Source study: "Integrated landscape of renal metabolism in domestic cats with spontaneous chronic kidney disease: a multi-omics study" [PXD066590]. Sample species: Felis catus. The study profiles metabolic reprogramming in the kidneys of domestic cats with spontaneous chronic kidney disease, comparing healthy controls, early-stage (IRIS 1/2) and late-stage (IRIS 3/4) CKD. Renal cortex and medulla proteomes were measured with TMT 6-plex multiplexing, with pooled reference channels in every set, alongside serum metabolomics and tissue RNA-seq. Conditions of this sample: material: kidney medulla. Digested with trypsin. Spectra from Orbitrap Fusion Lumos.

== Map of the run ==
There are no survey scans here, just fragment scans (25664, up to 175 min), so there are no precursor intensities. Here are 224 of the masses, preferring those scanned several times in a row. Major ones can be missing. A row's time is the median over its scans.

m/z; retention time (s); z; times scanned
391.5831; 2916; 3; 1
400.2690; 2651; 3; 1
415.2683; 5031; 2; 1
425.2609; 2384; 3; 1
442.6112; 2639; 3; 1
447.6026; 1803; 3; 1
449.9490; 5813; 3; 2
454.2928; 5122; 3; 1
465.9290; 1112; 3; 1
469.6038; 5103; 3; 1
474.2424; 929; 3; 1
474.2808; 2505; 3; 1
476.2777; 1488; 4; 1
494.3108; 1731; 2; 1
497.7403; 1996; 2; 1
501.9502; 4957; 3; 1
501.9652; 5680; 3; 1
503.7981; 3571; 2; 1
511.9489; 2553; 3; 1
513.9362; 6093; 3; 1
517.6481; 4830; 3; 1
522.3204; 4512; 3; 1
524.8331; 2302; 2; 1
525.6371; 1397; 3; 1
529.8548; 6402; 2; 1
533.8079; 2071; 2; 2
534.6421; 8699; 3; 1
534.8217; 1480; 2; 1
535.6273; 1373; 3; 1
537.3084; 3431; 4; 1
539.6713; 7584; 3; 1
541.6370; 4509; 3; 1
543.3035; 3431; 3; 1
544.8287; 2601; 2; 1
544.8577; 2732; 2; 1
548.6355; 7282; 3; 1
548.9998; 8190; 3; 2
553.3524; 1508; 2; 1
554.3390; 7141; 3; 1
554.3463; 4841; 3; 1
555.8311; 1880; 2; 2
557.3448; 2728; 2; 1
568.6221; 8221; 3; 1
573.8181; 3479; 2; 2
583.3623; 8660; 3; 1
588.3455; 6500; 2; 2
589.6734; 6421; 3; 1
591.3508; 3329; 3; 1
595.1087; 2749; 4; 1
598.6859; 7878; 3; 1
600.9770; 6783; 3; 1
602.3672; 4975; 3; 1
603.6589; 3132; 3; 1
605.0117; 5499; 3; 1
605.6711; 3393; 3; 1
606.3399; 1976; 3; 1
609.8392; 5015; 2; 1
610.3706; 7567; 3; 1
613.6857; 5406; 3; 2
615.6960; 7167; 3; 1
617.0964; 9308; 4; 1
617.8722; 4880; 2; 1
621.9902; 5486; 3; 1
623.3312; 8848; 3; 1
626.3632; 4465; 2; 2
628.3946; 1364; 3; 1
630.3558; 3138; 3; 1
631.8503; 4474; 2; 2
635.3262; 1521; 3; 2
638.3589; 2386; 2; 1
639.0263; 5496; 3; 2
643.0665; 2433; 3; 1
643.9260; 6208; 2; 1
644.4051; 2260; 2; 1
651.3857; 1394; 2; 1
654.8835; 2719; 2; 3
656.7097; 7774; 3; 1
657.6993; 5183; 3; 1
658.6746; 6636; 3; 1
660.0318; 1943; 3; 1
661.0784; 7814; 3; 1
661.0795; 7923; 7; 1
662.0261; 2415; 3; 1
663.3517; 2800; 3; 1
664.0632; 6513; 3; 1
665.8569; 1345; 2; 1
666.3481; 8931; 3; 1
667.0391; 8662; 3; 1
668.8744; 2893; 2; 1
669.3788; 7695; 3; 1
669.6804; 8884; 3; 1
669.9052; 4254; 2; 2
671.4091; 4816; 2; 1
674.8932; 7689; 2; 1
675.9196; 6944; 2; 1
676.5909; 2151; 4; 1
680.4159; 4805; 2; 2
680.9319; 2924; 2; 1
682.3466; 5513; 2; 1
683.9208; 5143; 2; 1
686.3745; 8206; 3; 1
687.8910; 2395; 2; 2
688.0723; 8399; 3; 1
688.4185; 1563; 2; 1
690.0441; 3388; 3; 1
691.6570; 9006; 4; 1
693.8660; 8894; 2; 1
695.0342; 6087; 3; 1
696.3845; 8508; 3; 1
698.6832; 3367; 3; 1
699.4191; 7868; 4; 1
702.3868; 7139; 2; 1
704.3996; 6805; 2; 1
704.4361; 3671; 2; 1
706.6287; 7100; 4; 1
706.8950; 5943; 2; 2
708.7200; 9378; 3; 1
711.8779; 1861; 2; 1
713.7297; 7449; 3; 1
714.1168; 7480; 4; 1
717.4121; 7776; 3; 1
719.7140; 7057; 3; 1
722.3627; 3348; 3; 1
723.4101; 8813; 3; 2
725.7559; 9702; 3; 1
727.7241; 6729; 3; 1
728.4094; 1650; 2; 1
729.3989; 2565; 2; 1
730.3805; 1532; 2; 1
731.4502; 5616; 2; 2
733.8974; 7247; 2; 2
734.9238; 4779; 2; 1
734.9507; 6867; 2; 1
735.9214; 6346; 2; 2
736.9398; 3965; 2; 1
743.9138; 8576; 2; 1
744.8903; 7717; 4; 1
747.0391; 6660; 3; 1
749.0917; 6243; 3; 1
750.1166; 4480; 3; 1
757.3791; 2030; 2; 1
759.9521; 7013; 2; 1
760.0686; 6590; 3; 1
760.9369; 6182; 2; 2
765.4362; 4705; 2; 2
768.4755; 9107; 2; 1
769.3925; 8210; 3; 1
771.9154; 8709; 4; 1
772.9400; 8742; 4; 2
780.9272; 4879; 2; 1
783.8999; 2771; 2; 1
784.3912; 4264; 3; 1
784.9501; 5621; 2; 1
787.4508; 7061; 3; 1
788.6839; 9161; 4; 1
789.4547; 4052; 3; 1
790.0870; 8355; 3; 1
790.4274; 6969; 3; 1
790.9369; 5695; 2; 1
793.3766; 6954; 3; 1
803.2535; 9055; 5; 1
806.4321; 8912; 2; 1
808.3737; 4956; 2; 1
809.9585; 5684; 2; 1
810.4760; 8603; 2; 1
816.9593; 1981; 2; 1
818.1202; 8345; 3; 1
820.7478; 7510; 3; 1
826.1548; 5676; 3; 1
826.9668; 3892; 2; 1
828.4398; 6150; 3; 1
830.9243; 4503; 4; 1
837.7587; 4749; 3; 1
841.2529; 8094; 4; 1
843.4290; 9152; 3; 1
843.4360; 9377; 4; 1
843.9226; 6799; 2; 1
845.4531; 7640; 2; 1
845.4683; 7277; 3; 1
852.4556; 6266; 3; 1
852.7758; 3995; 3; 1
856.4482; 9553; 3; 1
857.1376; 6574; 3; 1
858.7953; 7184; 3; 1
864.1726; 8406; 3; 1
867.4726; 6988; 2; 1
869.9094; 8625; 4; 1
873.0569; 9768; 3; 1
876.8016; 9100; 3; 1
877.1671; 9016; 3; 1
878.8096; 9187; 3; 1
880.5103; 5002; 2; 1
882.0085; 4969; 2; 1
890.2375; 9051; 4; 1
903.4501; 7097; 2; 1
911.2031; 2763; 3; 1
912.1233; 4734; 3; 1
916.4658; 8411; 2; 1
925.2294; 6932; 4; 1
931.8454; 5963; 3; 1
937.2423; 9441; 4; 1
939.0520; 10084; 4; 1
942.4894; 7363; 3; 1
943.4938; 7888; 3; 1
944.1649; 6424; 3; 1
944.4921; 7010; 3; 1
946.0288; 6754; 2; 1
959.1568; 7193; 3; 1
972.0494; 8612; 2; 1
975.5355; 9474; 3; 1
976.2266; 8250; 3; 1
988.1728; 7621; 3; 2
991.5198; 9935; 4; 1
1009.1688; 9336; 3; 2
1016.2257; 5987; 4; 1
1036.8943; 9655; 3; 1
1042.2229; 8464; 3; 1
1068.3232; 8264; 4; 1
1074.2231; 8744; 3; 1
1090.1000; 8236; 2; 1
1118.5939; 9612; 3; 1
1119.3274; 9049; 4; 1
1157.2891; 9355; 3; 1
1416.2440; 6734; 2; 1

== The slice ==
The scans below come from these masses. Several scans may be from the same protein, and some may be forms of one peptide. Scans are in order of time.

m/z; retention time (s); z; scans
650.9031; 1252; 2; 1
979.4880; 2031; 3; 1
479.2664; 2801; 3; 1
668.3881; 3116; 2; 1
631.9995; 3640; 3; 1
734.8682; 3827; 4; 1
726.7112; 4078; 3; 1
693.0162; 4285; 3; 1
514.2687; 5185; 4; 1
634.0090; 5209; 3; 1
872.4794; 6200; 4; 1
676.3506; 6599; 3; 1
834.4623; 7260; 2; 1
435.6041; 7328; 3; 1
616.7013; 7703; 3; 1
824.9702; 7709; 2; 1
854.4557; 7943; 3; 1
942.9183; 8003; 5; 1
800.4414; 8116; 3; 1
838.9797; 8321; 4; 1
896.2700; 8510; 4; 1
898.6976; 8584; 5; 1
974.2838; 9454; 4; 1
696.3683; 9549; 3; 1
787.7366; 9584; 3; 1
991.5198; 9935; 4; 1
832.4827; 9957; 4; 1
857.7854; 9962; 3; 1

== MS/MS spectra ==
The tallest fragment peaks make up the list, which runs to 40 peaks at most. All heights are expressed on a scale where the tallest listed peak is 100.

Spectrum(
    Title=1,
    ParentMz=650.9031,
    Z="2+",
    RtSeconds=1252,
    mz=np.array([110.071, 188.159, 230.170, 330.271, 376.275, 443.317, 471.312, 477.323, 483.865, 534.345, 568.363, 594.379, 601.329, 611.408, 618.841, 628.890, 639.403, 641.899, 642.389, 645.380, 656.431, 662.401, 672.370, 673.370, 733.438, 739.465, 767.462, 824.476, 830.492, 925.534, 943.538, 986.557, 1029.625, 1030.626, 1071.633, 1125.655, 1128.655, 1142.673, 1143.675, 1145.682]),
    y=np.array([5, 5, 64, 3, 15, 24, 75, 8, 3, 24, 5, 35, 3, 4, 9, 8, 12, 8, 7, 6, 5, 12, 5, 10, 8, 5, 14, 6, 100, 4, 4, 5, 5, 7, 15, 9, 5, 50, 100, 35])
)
Fragment ions: 376.275 -> y1, 477.323 -> y2, 534.345 -> y3, 662.401 -> y4, 733.438 -> y5, 830.492 -> y6, 594.379 -> y7++, 471.312 -> b2, 568.363 -> b3, 639.403 -> b4, 767.462 -> b5, 824.476 -> b6, 925.534 -> b7, 645.380 -> y4-NH3, 443.317 -> a2, 611.408 -> a4, 739.465 -> a5, 641.899 -> parent-H2O++, 642.389 -> parent-NH3++, 230.170 -> intact tag
Shortlist: {"(+42.01)-AK(+229.16)PAQGTK(+229.16)": "confident, 99%"}

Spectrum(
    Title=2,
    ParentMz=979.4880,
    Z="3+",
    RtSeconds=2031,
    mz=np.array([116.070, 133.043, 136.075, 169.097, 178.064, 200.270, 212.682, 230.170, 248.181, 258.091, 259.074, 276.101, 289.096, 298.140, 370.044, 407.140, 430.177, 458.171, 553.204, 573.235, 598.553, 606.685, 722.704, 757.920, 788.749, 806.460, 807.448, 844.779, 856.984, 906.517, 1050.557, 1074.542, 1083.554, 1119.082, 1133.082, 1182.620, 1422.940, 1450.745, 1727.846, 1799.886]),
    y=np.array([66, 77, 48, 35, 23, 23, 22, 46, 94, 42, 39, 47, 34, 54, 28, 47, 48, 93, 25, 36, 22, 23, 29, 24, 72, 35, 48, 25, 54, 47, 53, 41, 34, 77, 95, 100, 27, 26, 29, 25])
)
Fragment ions: 116.070 -> y1, 276.101 -> y2, 573.235 -> y5, 1083.554 -> b15++, 1133.082 -> b16++, 1182.620 -> b17++, 258.091 -> y2-H2O, 458.171 -> y4-H2O, 1074.542 -> b15-H2O++, 298.140 -> int(PAE), 133.043 -> imm C(cam), 136.075 -> imm Y, 230.170 -> intact tag
Shortlist: {"(+229.16)-YTC(+57.02)QVTHEGSTVEK(+229.16)SVVPAEC(+57.02)P": "possible, 60%"}

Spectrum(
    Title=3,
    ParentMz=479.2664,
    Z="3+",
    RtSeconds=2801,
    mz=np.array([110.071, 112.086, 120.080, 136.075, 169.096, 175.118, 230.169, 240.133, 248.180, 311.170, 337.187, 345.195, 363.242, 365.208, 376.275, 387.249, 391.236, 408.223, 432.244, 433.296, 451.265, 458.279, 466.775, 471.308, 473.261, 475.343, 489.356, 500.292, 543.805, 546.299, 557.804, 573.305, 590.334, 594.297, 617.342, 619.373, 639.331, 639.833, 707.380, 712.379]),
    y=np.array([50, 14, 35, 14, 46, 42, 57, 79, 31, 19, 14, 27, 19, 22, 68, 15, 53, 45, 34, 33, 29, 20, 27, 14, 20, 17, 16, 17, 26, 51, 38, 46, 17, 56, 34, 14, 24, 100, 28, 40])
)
Fragment ions: 175.118 -> y1, 594.297 -> y5, 707.380 -> y6, 432.244 -> y7++, 546.299 -> y9++, 345.195 -> b1, 458.279 -> b2, 573.305 -> b3, 365.208 -> b4++, 557.804 -> b8++, 712.379 -> b4-NH3, 473.261 -> parent-H2O+++, 112.086 -> imm R-NH3, 120.080 -> imm F, 230.169 -> intact tag
Shortlist: {"(+229.16)-DLDRINASFR": "confident, 99%"}

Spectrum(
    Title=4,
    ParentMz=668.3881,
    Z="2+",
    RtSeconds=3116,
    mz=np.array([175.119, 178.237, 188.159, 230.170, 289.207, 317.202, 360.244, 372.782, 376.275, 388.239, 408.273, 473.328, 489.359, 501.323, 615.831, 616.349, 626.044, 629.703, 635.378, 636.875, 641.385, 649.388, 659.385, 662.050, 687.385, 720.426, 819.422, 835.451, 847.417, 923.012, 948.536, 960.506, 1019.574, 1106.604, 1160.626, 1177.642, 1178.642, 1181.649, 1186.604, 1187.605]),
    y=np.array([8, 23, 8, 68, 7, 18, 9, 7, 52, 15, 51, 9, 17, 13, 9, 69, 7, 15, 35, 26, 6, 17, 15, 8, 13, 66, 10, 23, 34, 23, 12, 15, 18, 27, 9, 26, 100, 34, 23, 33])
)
Fragment ions: 376.275 -> y1, 489.359 -> y2, 649.388 -> y3, 720.426 -> y4, 835.451 -> y5, 948.536 -> y6, 1019.574 -> y7, 317.202 -> b1, 388.239 -> b2, 501.323 -> b3, 616.349 -> b4, 687.385 -> b5, 847.417 -> b6, 960.506 -> b7, 289.207 -> a1, 360.244 -> a2, 473.328 -> a3, 819.422 -> a6, 659.385 -> parent-H2O++, 230.170 -> intact tag
Shortlist: {"(+229.16)-SALDAC(+57.02)IK(+229.16)": "confident, 99%"}

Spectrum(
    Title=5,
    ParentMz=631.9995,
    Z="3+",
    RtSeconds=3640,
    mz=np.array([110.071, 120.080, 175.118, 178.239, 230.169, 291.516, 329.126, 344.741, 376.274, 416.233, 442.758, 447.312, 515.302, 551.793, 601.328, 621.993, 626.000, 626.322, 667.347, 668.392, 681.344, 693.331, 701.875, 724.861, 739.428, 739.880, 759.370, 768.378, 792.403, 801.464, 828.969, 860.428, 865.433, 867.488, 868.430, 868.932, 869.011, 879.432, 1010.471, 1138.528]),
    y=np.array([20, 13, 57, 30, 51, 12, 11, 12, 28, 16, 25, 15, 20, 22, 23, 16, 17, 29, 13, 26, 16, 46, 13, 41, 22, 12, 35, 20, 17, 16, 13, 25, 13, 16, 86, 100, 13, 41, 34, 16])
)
Fragment ions: 175.118 -> y1, 693.331 -> y6, 792.403 -> y7, 879.432 -> y8, 1010.471 -> y9, 1138.528 -> y10, 739.880 -> y13++, 416.233 -> b2, 442.758 -> b6++, 551.793 -> b8++, 601.328 -> b9++, 681.344 -> b10++, 724.861 -> b11++, 768.378 -> b12++, 860.428 -> b14++, 668.392 -> b4-NH3, 739.428 -> b5-NH3, 867.488 -> b6-NH3, 759.370 -> b12-H2O++, 626.000 -> parent-H2O+++, 626.322 -> parent-NH3+++, 230.169 -> intact tag
Shortlist: {"(+229.16)-ADRLAQMSVC(+57.02)SSLAR": "confident, 99%"}

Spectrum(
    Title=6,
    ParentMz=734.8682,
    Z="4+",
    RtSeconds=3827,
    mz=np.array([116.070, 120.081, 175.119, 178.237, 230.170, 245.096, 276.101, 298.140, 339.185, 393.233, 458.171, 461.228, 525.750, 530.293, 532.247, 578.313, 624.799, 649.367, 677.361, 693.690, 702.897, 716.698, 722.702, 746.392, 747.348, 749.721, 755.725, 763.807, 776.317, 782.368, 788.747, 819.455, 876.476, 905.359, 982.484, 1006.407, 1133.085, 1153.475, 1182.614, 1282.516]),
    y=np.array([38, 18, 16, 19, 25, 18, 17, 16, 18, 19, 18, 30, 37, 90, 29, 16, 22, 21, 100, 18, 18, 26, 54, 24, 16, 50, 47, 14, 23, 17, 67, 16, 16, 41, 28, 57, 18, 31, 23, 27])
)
Fragment ions: 116.070 -> y1, 276.101 -> y2, 393.233 -> b1, 782.368 -> b4, 982.484 -> b6, 624.799 -> b8++, 747.348 -> b11++, 693.690 -> b14+++, 722.702 -> b15+++, 1133.085 -> b16++, 755.725 -> b16+++, 1182.614 -> b17++, 788.747 -> b17+++, 458.171 -> y4-H2O, 298.140 -> int(PAE), 230.170 -> intact tag
Shortlist: {"(+229.16)-YTC(+57.02)QVTHEGSTVEK(+229.16)SVVPAEC(+57.02)P": "confident, 99%"}

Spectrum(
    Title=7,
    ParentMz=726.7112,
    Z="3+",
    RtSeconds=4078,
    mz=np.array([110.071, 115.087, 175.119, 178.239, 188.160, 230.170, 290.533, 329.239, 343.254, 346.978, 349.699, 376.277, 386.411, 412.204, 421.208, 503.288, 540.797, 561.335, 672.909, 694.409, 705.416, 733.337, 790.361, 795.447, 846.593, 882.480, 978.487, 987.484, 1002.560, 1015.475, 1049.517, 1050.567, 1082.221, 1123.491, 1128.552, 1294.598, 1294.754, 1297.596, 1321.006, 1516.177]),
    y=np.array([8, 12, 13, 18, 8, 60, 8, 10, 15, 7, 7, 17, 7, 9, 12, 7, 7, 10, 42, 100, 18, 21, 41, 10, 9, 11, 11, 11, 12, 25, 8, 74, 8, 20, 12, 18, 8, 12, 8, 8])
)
Fragment ions: 175.119 -> y1, 561.335 -> y5, 349.699 -> y6++, 795.447 -> y7, 882.480 -> y8, 1050.567 -> y10, 343.254 -> b1, 503.288 -> b2, 733.337 -> b4, 790.361 -> b5, 1015.475 -> b7, 1128.552 -> b8, 110.071 -> imm H, 230.170 -> intact tag
Shortlist: {"(+229.16)-IC(+57.02)DDGPQLPASPHLTTAR": "confident, 99%"}

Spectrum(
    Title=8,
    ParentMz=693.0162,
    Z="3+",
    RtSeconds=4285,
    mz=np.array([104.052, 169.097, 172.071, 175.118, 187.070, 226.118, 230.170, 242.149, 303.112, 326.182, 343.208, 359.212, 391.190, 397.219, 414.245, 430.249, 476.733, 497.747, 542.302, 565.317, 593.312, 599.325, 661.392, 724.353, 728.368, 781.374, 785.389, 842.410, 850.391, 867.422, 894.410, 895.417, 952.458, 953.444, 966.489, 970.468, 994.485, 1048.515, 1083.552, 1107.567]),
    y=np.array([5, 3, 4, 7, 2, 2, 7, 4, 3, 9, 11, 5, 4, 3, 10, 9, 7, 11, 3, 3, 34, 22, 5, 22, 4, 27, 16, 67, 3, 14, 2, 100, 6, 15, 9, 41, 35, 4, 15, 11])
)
Fragment ions: 175.118 -> y1, 343.208 -> y3, 414.245 -> y4, 542.302 -> y5, 599.325 -> y6, 728.368 -> y7, 785.389 -> y8, 842.410 -> y9, 970.468 -> y10, 1083.552 -> y11, 359.212 -> b1, 430.249 -> b2, 593.312 -> b3, 724.353 -> b4, 781.374 -> b5, 895.417 -> b6, 994.485 -> b7, 1107.567 -> b8, 326.182 -> y3-NH3, 397.219 -> y4-NH3, 952.458 -> y10-H2O, 953.444 -> y10-NH3, 476.733 -> y10-H2O++, 565.317 -> a3, 867.422 -> a6, 966.489 -> a7, 169.097 -> int(AP), 172.071 -> int(GN), 187.070 -> int(GE), 242.149 -> int(LQ), 303.112 -> int(MGN), 104.052 -> imm M, 230.170 -> intact tag
Shortlist: {"(+229.16)-EAYMGNVLQGGEGQAPAR": "confident, 99%"}

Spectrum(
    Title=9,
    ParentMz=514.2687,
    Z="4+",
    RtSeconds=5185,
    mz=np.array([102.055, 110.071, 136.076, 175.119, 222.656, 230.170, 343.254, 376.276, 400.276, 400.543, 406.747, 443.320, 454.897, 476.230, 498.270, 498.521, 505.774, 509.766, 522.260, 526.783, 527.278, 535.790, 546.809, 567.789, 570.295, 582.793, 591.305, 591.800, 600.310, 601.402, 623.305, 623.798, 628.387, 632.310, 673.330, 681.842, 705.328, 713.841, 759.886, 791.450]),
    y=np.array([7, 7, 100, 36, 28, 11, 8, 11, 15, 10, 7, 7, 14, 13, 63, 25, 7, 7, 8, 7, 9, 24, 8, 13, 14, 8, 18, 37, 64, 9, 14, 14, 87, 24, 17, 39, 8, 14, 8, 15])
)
Fragment ions: 175.119 -> y1, 222.656 -> y3++, 567.789 -> y8++, 632.310 -> y9++, 713.841 -> y10++, 476.230 -> y10+++, 343.254 -> b1, 400.276 -> b2, 628.387 -> b4, 791.450 -> b5, 535.790 -> y8-CH4SO++, 600.310 -> y9-CH4SO++, 623.305 -> y9-H2O++, 623.798 -> y9-NH3++, 681.842 -> y10-CH4SO++, 705.328 -> y10-NH3++, 498.270 -> parent-CH4SO++++, 509.766 -> parent-H2O++++, 102.055 -> imm E, 136.076 -> imm Y, 230.170 -> intact tag, 498.521 -> parent-CH4SO++++ isotope
Shortlist: {"(+229.16)-LGDLYEEEM(+15.99)RELRR": "confident, 99%"}

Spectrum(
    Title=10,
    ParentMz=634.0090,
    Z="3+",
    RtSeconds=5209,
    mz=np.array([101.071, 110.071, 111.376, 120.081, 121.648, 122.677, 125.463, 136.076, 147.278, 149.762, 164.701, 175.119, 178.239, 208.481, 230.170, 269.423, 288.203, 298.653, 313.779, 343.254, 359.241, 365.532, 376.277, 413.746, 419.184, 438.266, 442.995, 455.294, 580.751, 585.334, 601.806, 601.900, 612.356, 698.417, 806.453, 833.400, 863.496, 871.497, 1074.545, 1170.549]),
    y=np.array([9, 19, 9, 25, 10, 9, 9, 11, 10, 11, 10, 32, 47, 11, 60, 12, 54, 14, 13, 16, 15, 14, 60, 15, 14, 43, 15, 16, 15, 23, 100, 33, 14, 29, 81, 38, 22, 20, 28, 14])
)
Fragment ions: 175.119 -> y1, 359.241 -> y3, 833.400 -> y7, 1074.545 -> y10, 601.806 -> y11++, 438.266 -> b2, 585.334 -> b3, 698.417 -> b4, 413.746 -> b5++, 101.071 -> imm Q, 110.071 -> imm H, 120.081 -> imm F, 230.170 -> intact tag
Shortlist: {"(+229.16)-AHFLQGALSEEELAR": "confident, 99%"}

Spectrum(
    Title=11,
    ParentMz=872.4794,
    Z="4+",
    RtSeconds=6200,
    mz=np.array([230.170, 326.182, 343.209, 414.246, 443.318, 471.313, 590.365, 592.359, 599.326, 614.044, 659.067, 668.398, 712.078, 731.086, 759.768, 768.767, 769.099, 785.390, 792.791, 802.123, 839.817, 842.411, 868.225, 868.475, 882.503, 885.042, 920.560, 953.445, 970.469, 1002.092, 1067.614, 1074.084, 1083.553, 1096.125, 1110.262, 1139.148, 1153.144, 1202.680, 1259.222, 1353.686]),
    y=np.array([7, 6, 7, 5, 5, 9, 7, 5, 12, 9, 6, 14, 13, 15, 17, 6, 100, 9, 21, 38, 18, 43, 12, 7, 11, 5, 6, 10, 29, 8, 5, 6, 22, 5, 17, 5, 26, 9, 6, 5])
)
Against scan 8, the neutral mass is about 1409.86 Da heavier. The peaks in common include scan 8's y3, y4, y6, y8, y9, y10 and y11.
Fragment ions: 343.209 -> y3, 414.246 -> y4, 599.326 -> y6, 785.390 -> y8, 842.411 -> y9, 970.469 -> y10, 1083.553 -> y11, 1353.686 -> y14, 471.313 -> b3, 592.359 -> b7++, 885.042 -> b10++, 590.365 -> b10+++, 920.560 -> b11++, 614.044 -> b11+++, 1002.092 -> b12++, 668.398 -> b12+++, 1067.614 -> b13++, 712.078 -> b13+++, 1096.125 -> b14++, 731.086 -> b14+++, 1153.144 -> b15++, 769.099 -> b15+++, 1202.680 -> b16++, 802.123 -> b16+++, 1259.222 -> b17++, 839.817 -> b17+++, 882.503 -> b18+++, 326.182 -> y3-NH3, 953.445 -> y10-NH3, 443.318 -> a3, 868.225 -> parent-NH3++++, 230.170 -> intact tag, 868.475 -> parent-NH3++++ isotope
Shortlist: {"(+229.16)-AGIPK(+229.16)EEVK(+229.16)EAYMGNVLQGGEGQAPAR": "confident, 99%"}

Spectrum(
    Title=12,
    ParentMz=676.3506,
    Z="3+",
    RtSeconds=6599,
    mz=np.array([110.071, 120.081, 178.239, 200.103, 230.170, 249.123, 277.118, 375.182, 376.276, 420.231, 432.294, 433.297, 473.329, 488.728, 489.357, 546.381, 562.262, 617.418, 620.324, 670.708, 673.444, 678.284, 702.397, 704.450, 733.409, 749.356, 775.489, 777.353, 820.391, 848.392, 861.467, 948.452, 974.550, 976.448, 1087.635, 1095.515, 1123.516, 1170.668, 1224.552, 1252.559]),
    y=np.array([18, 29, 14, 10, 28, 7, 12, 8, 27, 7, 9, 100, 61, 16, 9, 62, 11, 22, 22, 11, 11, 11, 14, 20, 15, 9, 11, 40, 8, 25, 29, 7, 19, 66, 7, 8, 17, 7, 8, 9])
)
Fragment ions: none
Shortlist: unassigned

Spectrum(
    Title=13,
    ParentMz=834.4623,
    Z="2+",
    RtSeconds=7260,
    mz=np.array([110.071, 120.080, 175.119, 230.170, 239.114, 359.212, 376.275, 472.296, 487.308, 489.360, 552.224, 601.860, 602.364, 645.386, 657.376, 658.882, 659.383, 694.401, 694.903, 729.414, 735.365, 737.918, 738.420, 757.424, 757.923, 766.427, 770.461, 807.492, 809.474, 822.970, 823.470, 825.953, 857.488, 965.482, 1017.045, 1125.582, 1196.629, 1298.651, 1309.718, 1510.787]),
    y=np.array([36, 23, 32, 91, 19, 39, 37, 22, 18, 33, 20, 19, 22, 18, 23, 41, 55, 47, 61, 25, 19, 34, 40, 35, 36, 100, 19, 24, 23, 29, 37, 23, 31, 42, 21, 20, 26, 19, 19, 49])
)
Fragment ions: 175.119 -> y1, 1125.582 -> y10, 1196.629 -> y11, 1309.718 -> y12, 359.212 -> b1, 472.296 -> b2, 657.376 -> b4, 770.461 -> b5, 857.488 -> b6, 825.953 -> parent-NH3++, 120.080 -> imm F, 230.170 -> intact tag
Shortlist: {"(+229.16)-EIANISITSFSTR": "confident, 99%"}

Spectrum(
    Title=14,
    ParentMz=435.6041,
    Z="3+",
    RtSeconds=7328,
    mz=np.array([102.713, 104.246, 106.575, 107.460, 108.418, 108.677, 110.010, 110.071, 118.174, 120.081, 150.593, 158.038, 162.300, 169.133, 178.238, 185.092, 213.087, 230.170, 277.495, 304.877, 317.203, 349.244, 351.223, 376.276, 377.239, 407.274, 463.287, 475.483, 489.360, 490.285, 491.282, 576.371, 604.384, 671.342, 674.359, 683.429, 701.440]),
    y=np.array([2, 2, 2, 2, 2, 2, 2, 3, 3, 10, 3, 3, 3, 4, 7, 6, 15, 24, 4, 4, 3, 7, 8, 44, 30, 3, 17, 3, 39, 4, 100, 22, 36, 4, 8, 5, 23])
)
Fragment ions: 376.276 -> y1, 489.360 -> y2, 604.384 -> y3, 701.440 -> y4, 351.223 -> y4++, 377.239 -> b1, 491.282 -> b2, 683.429 -> y4-H2O, 349.244 -> a1, 463.287 -> a2, 576.371 -> a3, 185.092 -> int(PD-CO), 213.087 -> int(PD), 120.081 -> imm F, 230.170 -> intact tag
Shortlist: {"(+229.16)-FNIPDLK(+229.16)": "confident, 99%"}

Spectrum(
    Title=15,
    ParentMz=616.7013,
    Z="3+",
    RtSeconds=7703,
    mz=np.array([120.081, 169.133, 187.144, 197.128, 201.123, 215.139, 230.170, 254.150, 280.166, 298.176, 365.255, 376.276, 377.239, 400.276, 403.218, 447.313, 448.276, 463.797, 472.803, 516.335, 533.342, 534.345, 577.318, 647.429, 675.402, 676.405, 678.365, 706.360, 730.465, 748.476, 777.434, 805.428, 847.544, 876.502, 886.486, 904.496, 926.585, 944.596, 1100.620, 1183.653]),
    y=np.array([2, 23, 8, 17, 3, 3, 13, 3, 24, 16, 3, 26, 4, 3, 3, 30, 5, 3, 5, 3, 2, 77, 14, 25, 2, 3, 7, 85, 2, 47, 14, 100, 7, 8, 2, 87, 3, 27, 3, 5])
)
Fragment ions: 376.276 -> y1, 447.313 -> y2, 534.345 -> y3, 647.429 -> y4, 748.476 -> y5, 847.544 -> y6, 944.596 -> y7, 472.803 -> y7++, 377.239 -> b1, 448.276 -> b2, 577.318 -> b3, 706.360 -> b4, 805.428 -> b5, 904.496 -> b6, 1100.620 -> b8, 516.335 -> y3-H2O, 730.465 -> y5-H2O, 926.585 -> y7-H2O, 463.797 -> y7-H2O++, 886.486 -> b6-H2O, 1183.653 -> b9-H2O, 678.365 -> a4, 777.434 -> a5, 876.502 -> a6, 169.133 -> int(VP-CO), 187.144 -> int(TI-CO), 197.128 -> int(VP), 201.123 -> int(VT), 215.139 -> int(TI), 280.166 -> int(PVT-H2O), 298.176 -> int(PVT), 120.081 -> imm F, 230.170 -> intact tag
Shortlist: {"(+229.16)-FAEEVVPVTISAK(+229.16)": "confident, 99%"}

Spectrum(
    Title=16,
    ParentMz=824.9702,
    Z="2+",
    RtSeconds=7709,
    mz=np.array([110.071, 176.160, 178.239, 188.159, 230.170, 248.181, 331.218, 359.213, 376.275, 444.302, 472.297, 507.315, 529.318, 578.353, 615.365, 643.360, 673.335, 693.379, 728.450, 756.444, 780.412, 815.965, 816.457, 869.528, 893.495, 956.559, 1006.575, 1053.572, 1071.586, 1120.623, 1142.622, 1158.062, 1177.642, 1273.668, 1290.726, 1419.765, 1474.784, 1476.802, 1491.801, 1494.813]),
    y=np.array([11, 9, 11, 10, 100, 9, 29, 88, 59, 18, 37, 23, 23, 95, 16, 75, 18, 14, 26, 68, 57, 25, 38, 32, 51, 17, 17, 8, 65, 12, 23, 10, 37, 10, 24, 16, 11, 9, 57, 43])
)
Fragment ions: 376.275 -> y1, 507.315 -> y2, 578.353 -> y3, 693.379 -> y4, 780.412 -> y5, 893.495 -> y6, 1006.575 -> y7, 1120.623 -> y8, 1177.642 -> y9, 1290.726 -> y10, 359.213 -> b1, 472.297 -> b2, 529.318 -> b3, 643.360 -> b4, 756.444 -> b5, 869.528 -> b6, 956.559 -> b7, 1071.586 -> b8, 1142.622 -> b9, 1273.668 -> b10, 1053.572 -> b8-H2O, 331.218 -> a1, 444.302 -> a2, 615.365 -> a4, 728.450 -> a5, 815.965 -> parent-H2O++, 816.457 -> parent-NH3++, 230.170 -> intact tag
Shortlist: {"(+229.16)-EIGNIISDAMK(+229.16)": "confident, 99%"}

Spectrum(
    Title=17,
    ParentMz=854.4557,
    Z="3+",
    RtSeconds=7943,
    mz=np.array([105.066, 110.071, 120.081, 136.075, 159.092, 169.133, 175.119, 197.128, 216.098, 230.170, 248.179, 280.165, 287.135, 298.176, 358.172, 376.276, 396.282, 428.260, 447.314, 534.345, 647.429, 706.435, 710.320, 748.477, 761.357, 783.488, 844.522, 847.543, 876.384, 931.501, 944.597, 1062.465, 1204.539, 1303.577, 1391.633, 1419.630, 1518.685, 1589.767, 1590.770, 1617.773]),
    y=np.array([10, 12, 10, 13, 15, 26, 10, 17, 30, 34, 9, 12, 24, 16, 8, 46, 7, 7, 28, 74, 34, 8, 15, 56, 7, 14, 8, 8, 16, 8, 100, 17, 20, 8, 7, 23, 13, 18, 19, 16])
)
Against scan 15, the neutral mass is about 713.26 Da heavier. Shared peaks include scan 15's y1, y2, y3, y4, y5, y6 and y7. Moved by the same mass: that scan's b4 to 1419.630 (b13 here), b5 to 1518.685 (b14 here), b6 to 1617.773 (b15 here).
Fragment ions: 376.276 -> y1, 447.314 -> y2, 534.345 -> y3, 647.429 -> y4, 748.477 -> y5, 847.543 -> y6, 944.597 -> y7, 216.098 -> b2, 287.135 -> b3, 358.172 -> b4, 1419.630 -> b13, 710.320 -> b13++, 1518.685 -> b14, 1617.773 -> b15, 1391.633 -> a13, 1589.767 -> a15, 169.133 -> int(VP-CO), 197.128 -> int(VP), 280.165 -> int(PVT-H2O), 298.176 -> int(PVT), 120.081 -> imm F, 159.092 -> imm W, 230.170 -> intact tag, 1590.770 -> a15 isotope
Shortlist: {"SQAAWDAGRFAEEVVPVTISAK(+229.16)": "confident, 99%"}

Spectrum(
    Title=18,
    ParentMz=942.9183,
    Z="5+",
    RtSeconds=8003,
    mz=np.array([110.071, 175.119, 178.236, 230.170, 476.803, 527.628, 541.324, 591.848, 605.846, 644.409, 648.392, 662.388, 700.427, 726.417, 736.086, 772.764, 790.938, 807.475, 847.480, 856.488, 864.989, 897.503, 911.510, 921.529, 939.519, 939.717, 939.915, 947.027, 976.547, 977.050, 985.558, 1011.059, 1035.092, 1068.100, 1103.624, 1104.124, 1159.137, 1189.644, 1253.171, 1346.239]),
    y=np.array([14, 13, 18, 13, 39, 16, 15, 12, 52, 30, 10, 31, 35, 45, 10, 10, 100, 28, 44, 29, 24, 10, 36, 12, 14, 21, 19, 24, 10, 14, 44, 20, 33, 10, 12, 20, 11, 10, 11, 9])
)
Fragment ions: 175.119 -> y1, 644.409 -> y6, 856.488 -> y8, 700.427 -> y11++, 807.475 -> y13++, 864.989 -> y14++, 921.529 -> y15++, 985.558 -> y16++, 1035.092 -> y17++, 1103.624 -> y18++, 736.086 -> y18+++, 897.503 -> y22+++, 476.803 -> b4++, 541.324 -> b5++, 605.846 -> b6++, 662.388 -> b7++, 726.417 -> b8++, 790.938 -> b9++, 527.628 -> b9+++, 847.480 -> b10++, 911.510 -> b11++, 947.027 -> b12++, 1011.059 -> b13++, 1253.171 -> b17++, 976.547 -> y16-H2O++, 977.050 -> y16-NH3++, 1159.137 -> y19-NH3++, 939.519 -> parent-NH3^5, 110.071 -> imm H, 230.170 -> intact tag, 939.717 -> parent-NH3^5 isotope, 939.915 -> parent-NH3^5 2nd isotope, 1104.124 -> y18++ isotope
Shortlist: {"(+229.16)-K(+229.16)LHDEEIQELQAQIQDQHVQIDVDVSK(+229.16)PDLTAALR": "confident, 99%"}

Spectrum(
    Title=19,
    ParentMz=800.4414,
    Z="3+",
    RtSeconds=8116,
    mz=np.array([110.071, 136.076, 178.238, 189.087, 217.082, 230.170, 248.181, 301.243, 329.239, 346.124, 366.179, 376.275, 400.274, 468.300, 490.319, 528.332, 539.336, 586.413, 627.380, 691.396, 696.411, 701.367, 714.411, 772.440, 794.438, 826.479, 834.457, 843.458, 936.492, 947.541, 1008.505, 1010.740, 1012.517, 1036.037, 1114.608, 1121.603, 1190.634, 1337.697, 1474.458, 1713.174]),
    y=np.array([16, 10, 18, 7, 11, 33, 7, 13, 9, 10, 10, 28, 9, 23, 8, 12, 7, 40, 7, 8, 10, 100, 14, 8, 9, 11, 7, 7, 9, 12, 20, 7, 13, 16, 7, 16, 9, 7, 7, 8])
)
Fragment ions: 376.275 -> y1, 468.300 -> y4++, 696.411 -> y8++, 936.492 -> y12++, 1036.037 -> y14++, 329.239 -> b1, 400.274 -> b2, 528.332 -> b3, 691.396 -> b4, 1008.505 -> b7, 1012.517 -> b14++, 301.243 -> a1, 794.438 -> parent-H2O+++, 136.076 -> imm Y, 230.170 -> intact tag
Shortlist: {"(+229.16)-VAQYMADVLEDSK(+229.16)DK(+229.16)": "confident, 99%"}

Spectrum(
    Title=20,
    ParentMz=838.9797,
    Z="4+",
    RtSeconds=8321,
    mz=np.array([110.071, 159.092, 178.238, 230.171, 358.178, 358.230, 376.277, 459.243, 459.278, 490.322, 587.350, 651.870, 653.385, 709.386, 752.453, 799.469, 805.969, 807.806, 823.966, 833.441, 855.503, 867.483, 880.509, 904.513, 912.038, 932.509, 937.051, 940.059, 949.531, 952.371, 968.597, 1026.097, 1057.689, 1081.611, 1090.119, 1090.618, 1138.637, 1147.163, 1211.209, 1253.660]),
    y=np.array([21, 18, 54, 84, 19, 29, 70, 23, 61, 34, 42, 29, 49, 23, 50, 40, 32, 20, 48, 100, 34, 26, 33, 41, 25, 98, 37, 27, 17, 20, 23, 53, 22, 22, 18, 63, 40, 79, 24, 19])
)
Fragment ions: 376.277 -> y1, 490.322 -> y2, 653.385 -> y3, 752.453 -> y4, 867.483 -> y5, 1081.611 -> y7, 1138.637 -> y8, 1253.660 -> y9, 805.969 -> y10++, 855.503 -> y11++, 912.038 -> y12++, 968.597 -> y13++, 1026.097 -> y14++, 1090.618 -> y15++, 1147.163 -> y16++, 587.350 -> b10++, 651.870 -> b11++, 709.386 -> b12++, 230.171 -> intact tag
Shortlist: {"GATPYGGVK(+229.16)LEDLIVK(+229.16)DGLTDVYNK(+229.16)": "confident, 99%"}

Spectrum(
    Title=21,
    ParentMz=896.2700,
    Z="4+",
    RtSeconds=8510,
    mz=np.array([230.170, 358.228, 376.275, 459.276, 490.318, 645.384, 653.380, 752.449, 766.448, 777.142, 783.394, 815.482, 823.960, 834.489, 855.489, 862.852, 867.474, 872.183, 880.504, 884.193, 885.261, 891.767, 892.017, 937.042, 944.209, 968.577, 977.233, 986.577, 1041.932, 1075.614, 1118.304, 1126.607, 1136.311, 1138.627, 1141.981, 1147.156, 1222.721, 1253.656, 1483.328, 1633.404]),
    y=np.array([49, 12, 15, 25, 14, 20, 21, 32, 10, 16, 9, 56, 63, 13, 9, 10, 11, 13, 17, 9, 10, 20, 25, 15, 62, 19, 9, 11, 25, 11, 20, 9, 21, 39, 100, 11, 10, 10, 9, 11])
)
Against scan 20, the neutral mass is about 229.16 Da heavier. Recurring here: that scan's y3, y4, y5, y8, y9, y11++, y13++ and y16++. Shifted by that mass, divided by the ion's charge: that scan's b11++ to 766.448, b12++ to 823.960.
Fragment ions: 376.275 -> y1, 490.318 -> y2, 653.380 -> y3, 752.449 -> y4, 867.474 -> y5, 1138.627 -> y8, 1253.656 -> y9, 855.489 -> y11++, 968.577 -> y13++, 1147.156 -> y16++, 884.193 -> y17+++, 1041.932 -> y22+++, 1075.614 -> y23+++, 358.228 -> b2, 459.276 -> b3, 645.384 -> b9++, 766.448 -> b11++, 823.960 -> b12++, 880.504 -> b13++, 937.042 -> b14++, 986.577 -> b15++, 777.142 -> b16+++, 1222.721 -> b17++, 815.482 -> b17+++, 834.489 -> b18+++, 872.183 -> b19+++, 944.209 -> b21+++, 977.233 -> b22+++, 891.767 -> parent-H2O++++, 892.017 -> parent-NH3++++, 230.170 -> intact tag
Shortlist: {"(+229.16)-GATPYGGVK(+229.16)LEDLIVK(+229.16)DGLTDVYNK(+229.16)": "confident, 99%"}

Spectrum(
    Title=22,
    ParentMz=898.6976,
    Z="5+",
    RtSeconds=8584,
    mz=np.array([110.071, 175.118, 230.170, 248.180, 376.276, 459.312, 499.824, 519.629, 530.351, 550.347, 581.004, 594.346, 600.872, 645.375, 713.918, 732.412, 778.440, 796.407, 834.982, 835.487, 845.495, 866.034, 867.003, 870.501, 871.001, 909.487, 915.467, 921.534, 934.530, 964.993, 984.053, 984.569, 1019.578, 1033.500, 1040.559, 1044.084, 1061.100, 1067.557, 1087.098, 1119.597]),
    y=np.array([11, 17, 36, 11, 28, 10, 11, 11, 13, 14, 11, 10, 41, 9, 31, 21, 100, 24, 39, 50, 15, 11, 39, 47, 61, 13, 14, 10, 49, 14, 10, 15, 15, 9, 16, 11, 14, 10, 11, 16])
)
Fragment ions: 376.276 -> y1, 594.346 -> y3, 796.407 -> y5, 909.487 -> y6, 1040.559 -> y15++, 1119.597 -> y17++, 499.824 -> b5++, 550.347 -> b6++, 600.872 -> b7++, 713.918 -> b9++, 778.440 -> b10++, 834.982 -> b11++, 870.501 -> b12++, 934.530 -> b13++, 1019.578 -> b15++, 459.312 -> y2-CH4SO, 530.351 -> y3-CH4SO, 645.375 -> y4-CH4SO, 732.412 -> y5-CH4SO, 845.495 -> y6-CH4SO, 1067.557 -> y16-NH3++, 1061.100 -> b16-H2O++, 230.170 -> intact tag, 835.487 -> b11++ isotope, 871.001 -> b12++ isotope
Shortlist: {"(+229.16)-QSK(+229.16)PVTTPEEIAQVATISAN(+0.98)GDK(+229.16)EIGNIISDAM(+15.99)K(+229.16)": "likely, 65%", "(+229.16)-QSK(+229.16)PVTTPEEIAQVATISANGDK(+229.16)EIGN(+0.98)IISDAM(+15.99)K(+229.16)": "unlikely, 10%"}

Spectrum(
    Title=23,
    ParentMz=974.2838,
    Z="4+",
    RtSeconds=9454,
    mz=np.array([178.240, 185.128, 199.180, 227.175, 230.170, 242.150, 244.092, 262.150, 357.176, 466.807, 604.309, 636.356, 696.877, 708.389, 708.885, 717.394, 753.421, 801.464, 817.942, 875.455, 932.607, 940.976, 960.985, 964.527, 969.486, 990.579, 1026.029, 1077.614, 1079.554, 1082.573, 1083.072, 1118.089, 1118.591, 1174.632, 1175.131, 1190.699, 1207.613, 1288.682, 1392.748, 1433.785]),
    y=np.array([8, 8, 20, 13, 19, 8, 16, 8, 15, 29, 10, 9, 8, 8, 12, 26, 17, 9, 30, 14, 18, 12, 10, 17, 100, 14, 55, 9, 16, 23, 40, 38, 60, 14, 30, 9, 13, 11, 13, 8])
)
Fragment ions: 1207.613 -> y12, 604.309 -> y12++, 1433.785 -> y14, 717.394 -> y14++, 708.389 -> y14-H2O++, 708.885 -> y14-NH3++, 230.170 -> intact tag
Shortlist: {"(+229.16)-HLLDSDGSLAEVPSEAPK(+229.16)VGILGSGDFARSLAAR": "possible, 60%"}

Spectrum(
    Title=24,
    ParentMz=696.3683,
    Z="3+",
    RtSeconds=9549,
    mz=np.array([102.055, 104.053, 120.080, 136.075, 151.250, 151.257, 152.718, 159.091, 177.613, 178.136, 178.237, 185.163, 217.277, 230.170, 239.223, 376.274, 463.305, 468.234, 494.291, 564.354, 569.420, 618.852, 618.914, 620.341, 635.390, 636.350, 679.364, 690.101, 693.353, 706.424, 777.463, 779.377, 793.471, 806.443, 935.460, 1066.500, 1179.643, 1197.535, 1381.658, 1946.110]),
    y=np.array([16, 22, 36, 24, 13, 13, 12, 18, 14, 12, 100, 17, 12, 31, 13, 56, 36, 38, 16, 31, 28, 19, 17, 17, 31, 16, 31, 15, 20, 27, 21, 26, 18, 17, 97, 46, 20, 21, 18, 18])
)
Fragment ions: 376.274 -> y1, 463.305 -> y2, 564.354 -> y3, 635.390 -> y4, 706.424 -> y5, 777.463 -> y6, 779.377 -> b5, 935.460 -> b7, 1066.500 -> b8, 1197.535 -> b9, 1381.658 -> b11, 102.055 -> imm E, 104.053 -> imm M, 120.080 -> imm F, 230.170 -> intact tag
Shortlist: {"(+229.16)-EASDFVGMMLAAATSK(+229.16)": "confident, 99%"}

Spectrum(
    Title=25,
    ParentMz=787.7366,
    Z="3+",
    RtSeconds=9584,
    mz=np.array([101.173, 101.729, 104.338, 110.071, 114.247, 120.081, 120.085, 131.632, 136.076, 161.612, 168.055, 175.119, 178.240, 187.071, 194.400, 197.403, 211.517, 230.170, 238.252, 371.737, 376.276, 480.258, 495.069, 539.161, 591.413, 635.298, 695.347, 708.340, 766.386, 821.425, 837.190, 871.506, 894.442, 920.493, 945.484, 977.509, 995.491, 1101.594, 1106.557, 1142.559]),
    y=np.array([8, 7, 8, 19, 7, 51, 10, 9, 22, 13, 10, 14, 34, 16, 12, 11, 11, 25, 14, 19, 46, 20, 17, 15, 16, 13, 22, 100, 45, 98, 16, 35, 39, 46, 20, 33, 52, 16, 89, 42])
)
Fragment ions: 175.119 -> y1, 480.258 -> y4, 695.347 -> y6, 766.386 -> y7, 894.442 -> y8, 995.491 -> y9, 1142.559 -> y10, 708.340 -> b4, 821.425 -> b5, 920.493 -> b6, 977.509 -> b7, 1106.557 -> b8, 187.071 -> int(GE), 120.081 -> imm F, 136.076 -> imm Y, 230.170 -> intact tag
Shortlist: {"(+229.16)-YAEDIVGELFTQANTFASR": "confident, 99%"}

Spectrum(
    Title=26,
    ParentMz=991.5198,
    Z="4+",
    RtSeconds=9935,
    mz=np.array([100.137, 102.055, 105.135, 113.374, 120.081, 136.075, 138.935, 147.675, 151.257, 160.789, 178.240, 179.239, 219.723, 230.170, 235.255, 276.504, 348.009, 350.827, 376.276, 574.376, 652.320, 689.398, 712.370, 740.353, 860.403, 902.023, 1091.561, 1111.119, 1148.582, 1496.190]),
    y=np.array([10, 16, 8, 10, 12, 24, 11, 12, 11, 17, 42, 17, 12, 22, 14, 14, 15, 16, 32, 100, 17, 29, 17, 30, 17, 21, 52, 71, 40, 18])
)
Fragment ions: 376.276 -> y1, 574.376 -> y3, 902.023 -> y12++, 1111.119 -> y16++, 1091.561 -> b8, 1148.582 -> b9, 102.055 -> imm E, 120.081 -> imm F, 136.075 -> imm Y, 230.170 -> intact tag
Shortlist: {"(+229.16)-IMQSSSEVGYDAMLGDFVNMVEK(+229.16)GIIDPTK(+229.16) as its M+1 isotope": "possible, 60%"}

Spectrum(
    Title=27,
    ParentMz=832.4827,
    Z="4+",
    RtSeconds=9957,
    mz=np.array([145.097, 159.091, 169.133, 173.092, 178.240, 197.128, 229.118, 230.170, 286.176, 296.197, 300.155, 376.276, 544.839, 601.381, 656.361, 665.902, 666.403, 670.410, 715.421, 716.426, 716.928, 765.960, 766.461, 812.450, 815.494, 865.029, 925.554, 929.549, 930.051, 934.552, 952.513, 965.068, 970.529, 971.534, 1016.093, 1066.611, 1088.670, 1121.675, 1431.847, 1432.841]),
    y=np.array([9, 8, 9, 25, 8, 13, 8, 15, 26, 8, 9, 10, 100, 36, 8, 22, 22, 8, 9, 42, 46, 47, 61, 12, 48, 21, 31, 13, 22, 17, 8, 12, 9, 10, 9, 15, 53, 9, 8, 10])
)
Fragment ions: 376.276 -> y1, 1088.670 -> y5, 544.839 -> y5++, 601.381 -> y6++, 665.902 -> y7++, 1431.847 -> y8, 716.426 -> y8++, 765.960 -> y9++, 815.494 -> y10++, 865.029 -> y11++, 929.549 -> y12++, 965.068 -> y13++, 173.092 -> b2, 286.176 -> b3, 656.361 -> b7, 812.450 -> b9, 970.529 -> b11, 952.513 -> b11-H2O, 145.097 -> a2, 229.118 -> int(LD), 300.155 -> int(LDA), 230.170 -> intact tag, 666.403 -> y7++ isotope, 716.928 -> y8++ isotope, 766.461 -> y9++ isotope, 930.051 -> y12++ isotope, 971.534 -> b11 isotope, 1432.841 -> y8 isotope
Shortlist: {"TALLDAAGVASLLTTAEVVVTEIPK(+229.16)EEK(+229.16)": "confident, 99%"}

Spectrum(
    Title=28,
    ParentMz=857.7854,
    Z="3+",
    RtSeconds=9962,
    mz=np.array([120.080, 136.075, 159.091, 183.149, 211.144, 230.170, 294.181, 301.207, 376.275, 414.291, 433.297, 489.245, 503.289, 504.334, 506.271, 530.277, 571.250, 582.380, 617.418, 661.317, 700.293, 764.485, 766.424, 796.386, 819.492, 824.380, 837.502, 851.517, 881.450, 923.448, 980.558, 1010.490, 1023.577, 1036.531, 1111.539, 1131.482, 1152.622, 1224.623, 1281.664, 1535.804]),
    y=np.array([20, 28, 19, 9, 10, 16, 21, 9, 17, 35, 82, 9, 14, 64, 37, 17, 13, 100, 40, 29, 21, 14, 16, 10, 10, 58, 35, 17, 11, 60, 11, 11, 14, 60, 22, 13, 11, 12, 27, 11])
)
Fragment ions: 376.275 -> y1, 433.297 -> y2, 504.334 -> y3, 617.418 -> y4, 764.485 -> y5, 851.517 -> y6, 980.558 -> y7, 301.207 -> b1, 414.291 -> b2, 582.380 -> b4, 837.502 -> b7, 1023.577 -> b8, 1152.622 -> b9, 1281.664 -> b10, 819.492 -> b7-H2O, 183.149 -> int(LP-CO), 211.144 -> int(LP), 571.250 -> int(PGTWE), 700.293 -> int(PGTWEE), 120.080 -> imm F, 136.075 -> imm Y, 159.091 -> imm W, 230.170 -> intact tag
Shortlist: {"(+229.16)-ALPAPGTWEEYFESFLAGK(+229.16)": "confident, 99%"}

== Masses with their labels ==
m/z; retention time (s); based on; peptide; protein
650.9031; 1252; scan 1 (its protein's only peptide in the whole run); (+42.01)-AK(+229.16)PAQGTK(+229.16); ANXA6 (rests on one peptide)
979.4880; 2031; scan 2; (+229.16)-YTC(+57.02)QVTHEGSTVEK(+229.16)SVVPAEC(+57.02)P (uncertain); IgG lambda chain constant region (A0A291NH60), if the peptide is right
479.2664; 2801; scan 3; (+229.16)-DLDRINASFR; PLVAP
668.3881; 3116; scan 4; (+229.16)-SALDAC(+57.02)IK(+229.16); PLVAP
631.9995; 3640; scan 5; (+229.16)-ADRLAQMSVC(+57.02)SSLAR; BPNT1
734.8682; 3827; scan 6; (+229.16)-YTC(+57.02)QVTHEGSTVEK(+229.16)SVVPAEC(+57.02)P; IgG lambda chain constant region (A0A291NH60)
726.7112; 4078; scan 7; (+229.16)-IC(+57.02)DDGPQLPASPHLTTAR; SORBS3
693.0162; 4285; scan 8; (+229.16)-EAYMGNVLQGGEGQAPAR; ACAT1
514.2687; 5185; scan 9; (+229.16)-LGDLYEEEM(+15.99)RELRR; VIM
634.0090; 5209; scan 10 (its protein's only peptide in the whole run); (+229.16)-AHFLQGALSEEELAR; STAB1 (rests on one peptide)
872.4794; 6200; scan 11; (+229.16)-AGIPK(+229.16)EEVK(+229.16)EAYMGNVLQGGEGQAPAR; ACAT1
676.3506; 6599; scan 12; unassigned; -
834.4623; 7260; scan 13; (+229.16)-EIANISITSFSTR; NIF3L1
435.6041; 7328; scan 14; (+229.16)-FNIPDLK(+229.16); ATP6V1C1
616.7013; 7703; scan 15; (+229.16)-FAEEVVPVTISAK(+229.16); ACAT1
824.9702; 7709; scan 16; (+229.16)-EIGNIISDAMK(+229.16); 60 kDa heat shock protein, mitochondrial (A0ABI7YC12)
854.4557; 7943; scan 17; SQAAWDAGRFAEEVVPVTISAK(+229.16); ACAT1
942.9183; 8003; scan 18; (+229.16)-K(+229.16)LHDEEIQELQAQIQDQHVQIDVDVSK(+229.16)PDLTAALR; VIM
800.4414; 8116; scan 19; (+229.16)-VAQYMADVLEDSK(+229.16)DK(+229.16); ATP6V1C1
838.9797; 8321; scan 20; GATPYGGVK(+229.16)LEDLIVK(+229.16)DGLTDVYNK(+229.16); ACAT1
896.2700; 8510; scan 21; (+229.16)-GATPYGGVK(+229.16)LEDLIVK(+229.16)DGLTDVYNK(+229.16); ACAT1
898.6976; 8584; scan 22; (+229.16)-QSK(+229.16)PVTTPEEIAQVATISAN(+0.98)GDK(+229.16)EIGNIISDAM(+15.99)K(+229.16) (uncertain); 60 kDa heat shock protein, mitochondrial (A0ABI7YC12), if the peptide is right
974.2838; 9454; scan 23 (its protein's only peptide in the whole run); (+229.16)-HLLDSDGSLAEVPSEAPK(+229.16)VGILGSGDFARSLAAR (uncertain); STEAP3, if the peptide is right (rests on one peptide)
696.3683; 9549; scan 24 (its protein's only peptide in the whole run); (+229.16)-EASDFVGMMLAAATSK(+229.16); SLC25A36 (rests on one peptide)
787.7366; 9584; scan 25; (+229.16)-YAEDIVGELFTQANTFASR; WASF2
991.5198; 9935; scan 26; (+229.16)-IMQSSSEVGYDAMLGDFVNMVEK(+229.16)GIIDPTK(+229.16) as its M+1 isotope (uncertain); 60 kDa heat shock protein, mitochondrial (A0ABI7YC12), if the peptide is right
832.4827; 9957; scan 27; TALLDAAGVASLLTTAEVVVTEIPK(+229.16)EEK(+229.16); 60 kDa heat shock protein, mitochondrial (A0ABI7YC12)
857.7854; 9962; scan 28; (+229.16)-ALPAPGTWEEYFESFLAGK(+229.16); SULT1C4

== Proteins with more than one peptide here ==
- Scans 3 and 4: 2 peptides of Plasmalemma vesicle associated protein (PLVAP, A0ABI8A7S7). These scans cover residues 107-116 and 383-390 of its 481 residues.
- Scans 8, 11, 15, 17, 20 and 21: 5 peptides of Acetyl-CoA acetyltransferase, mitochondrial (ACAT1, A0ABI7XE45). These scans cover residues 79-105, 166-190 and 222-243 of its 427 residues.
- Scans 9 and 18: 2 peptides of Vimentin (VIM, A0ABI7YXG4). These scans cover residues 146-159 and 236-270 of its 466 residues.
- Scans 14 and 19: 2 peptides of V-type proton ATPase subunit C (ATP6V1C1, A0ABI7Y5Y2). These scans cover residues 38-44 and 72-86 of its 439 residues.
- Scans 16 and 27: 2 peptides of 60 kDa heat shock protein, mitochondrial (A0ABI7YC12). These scans cover residues 181-191 and 517-544 of its 563 residues. Scans 22 and 26 may belong here too.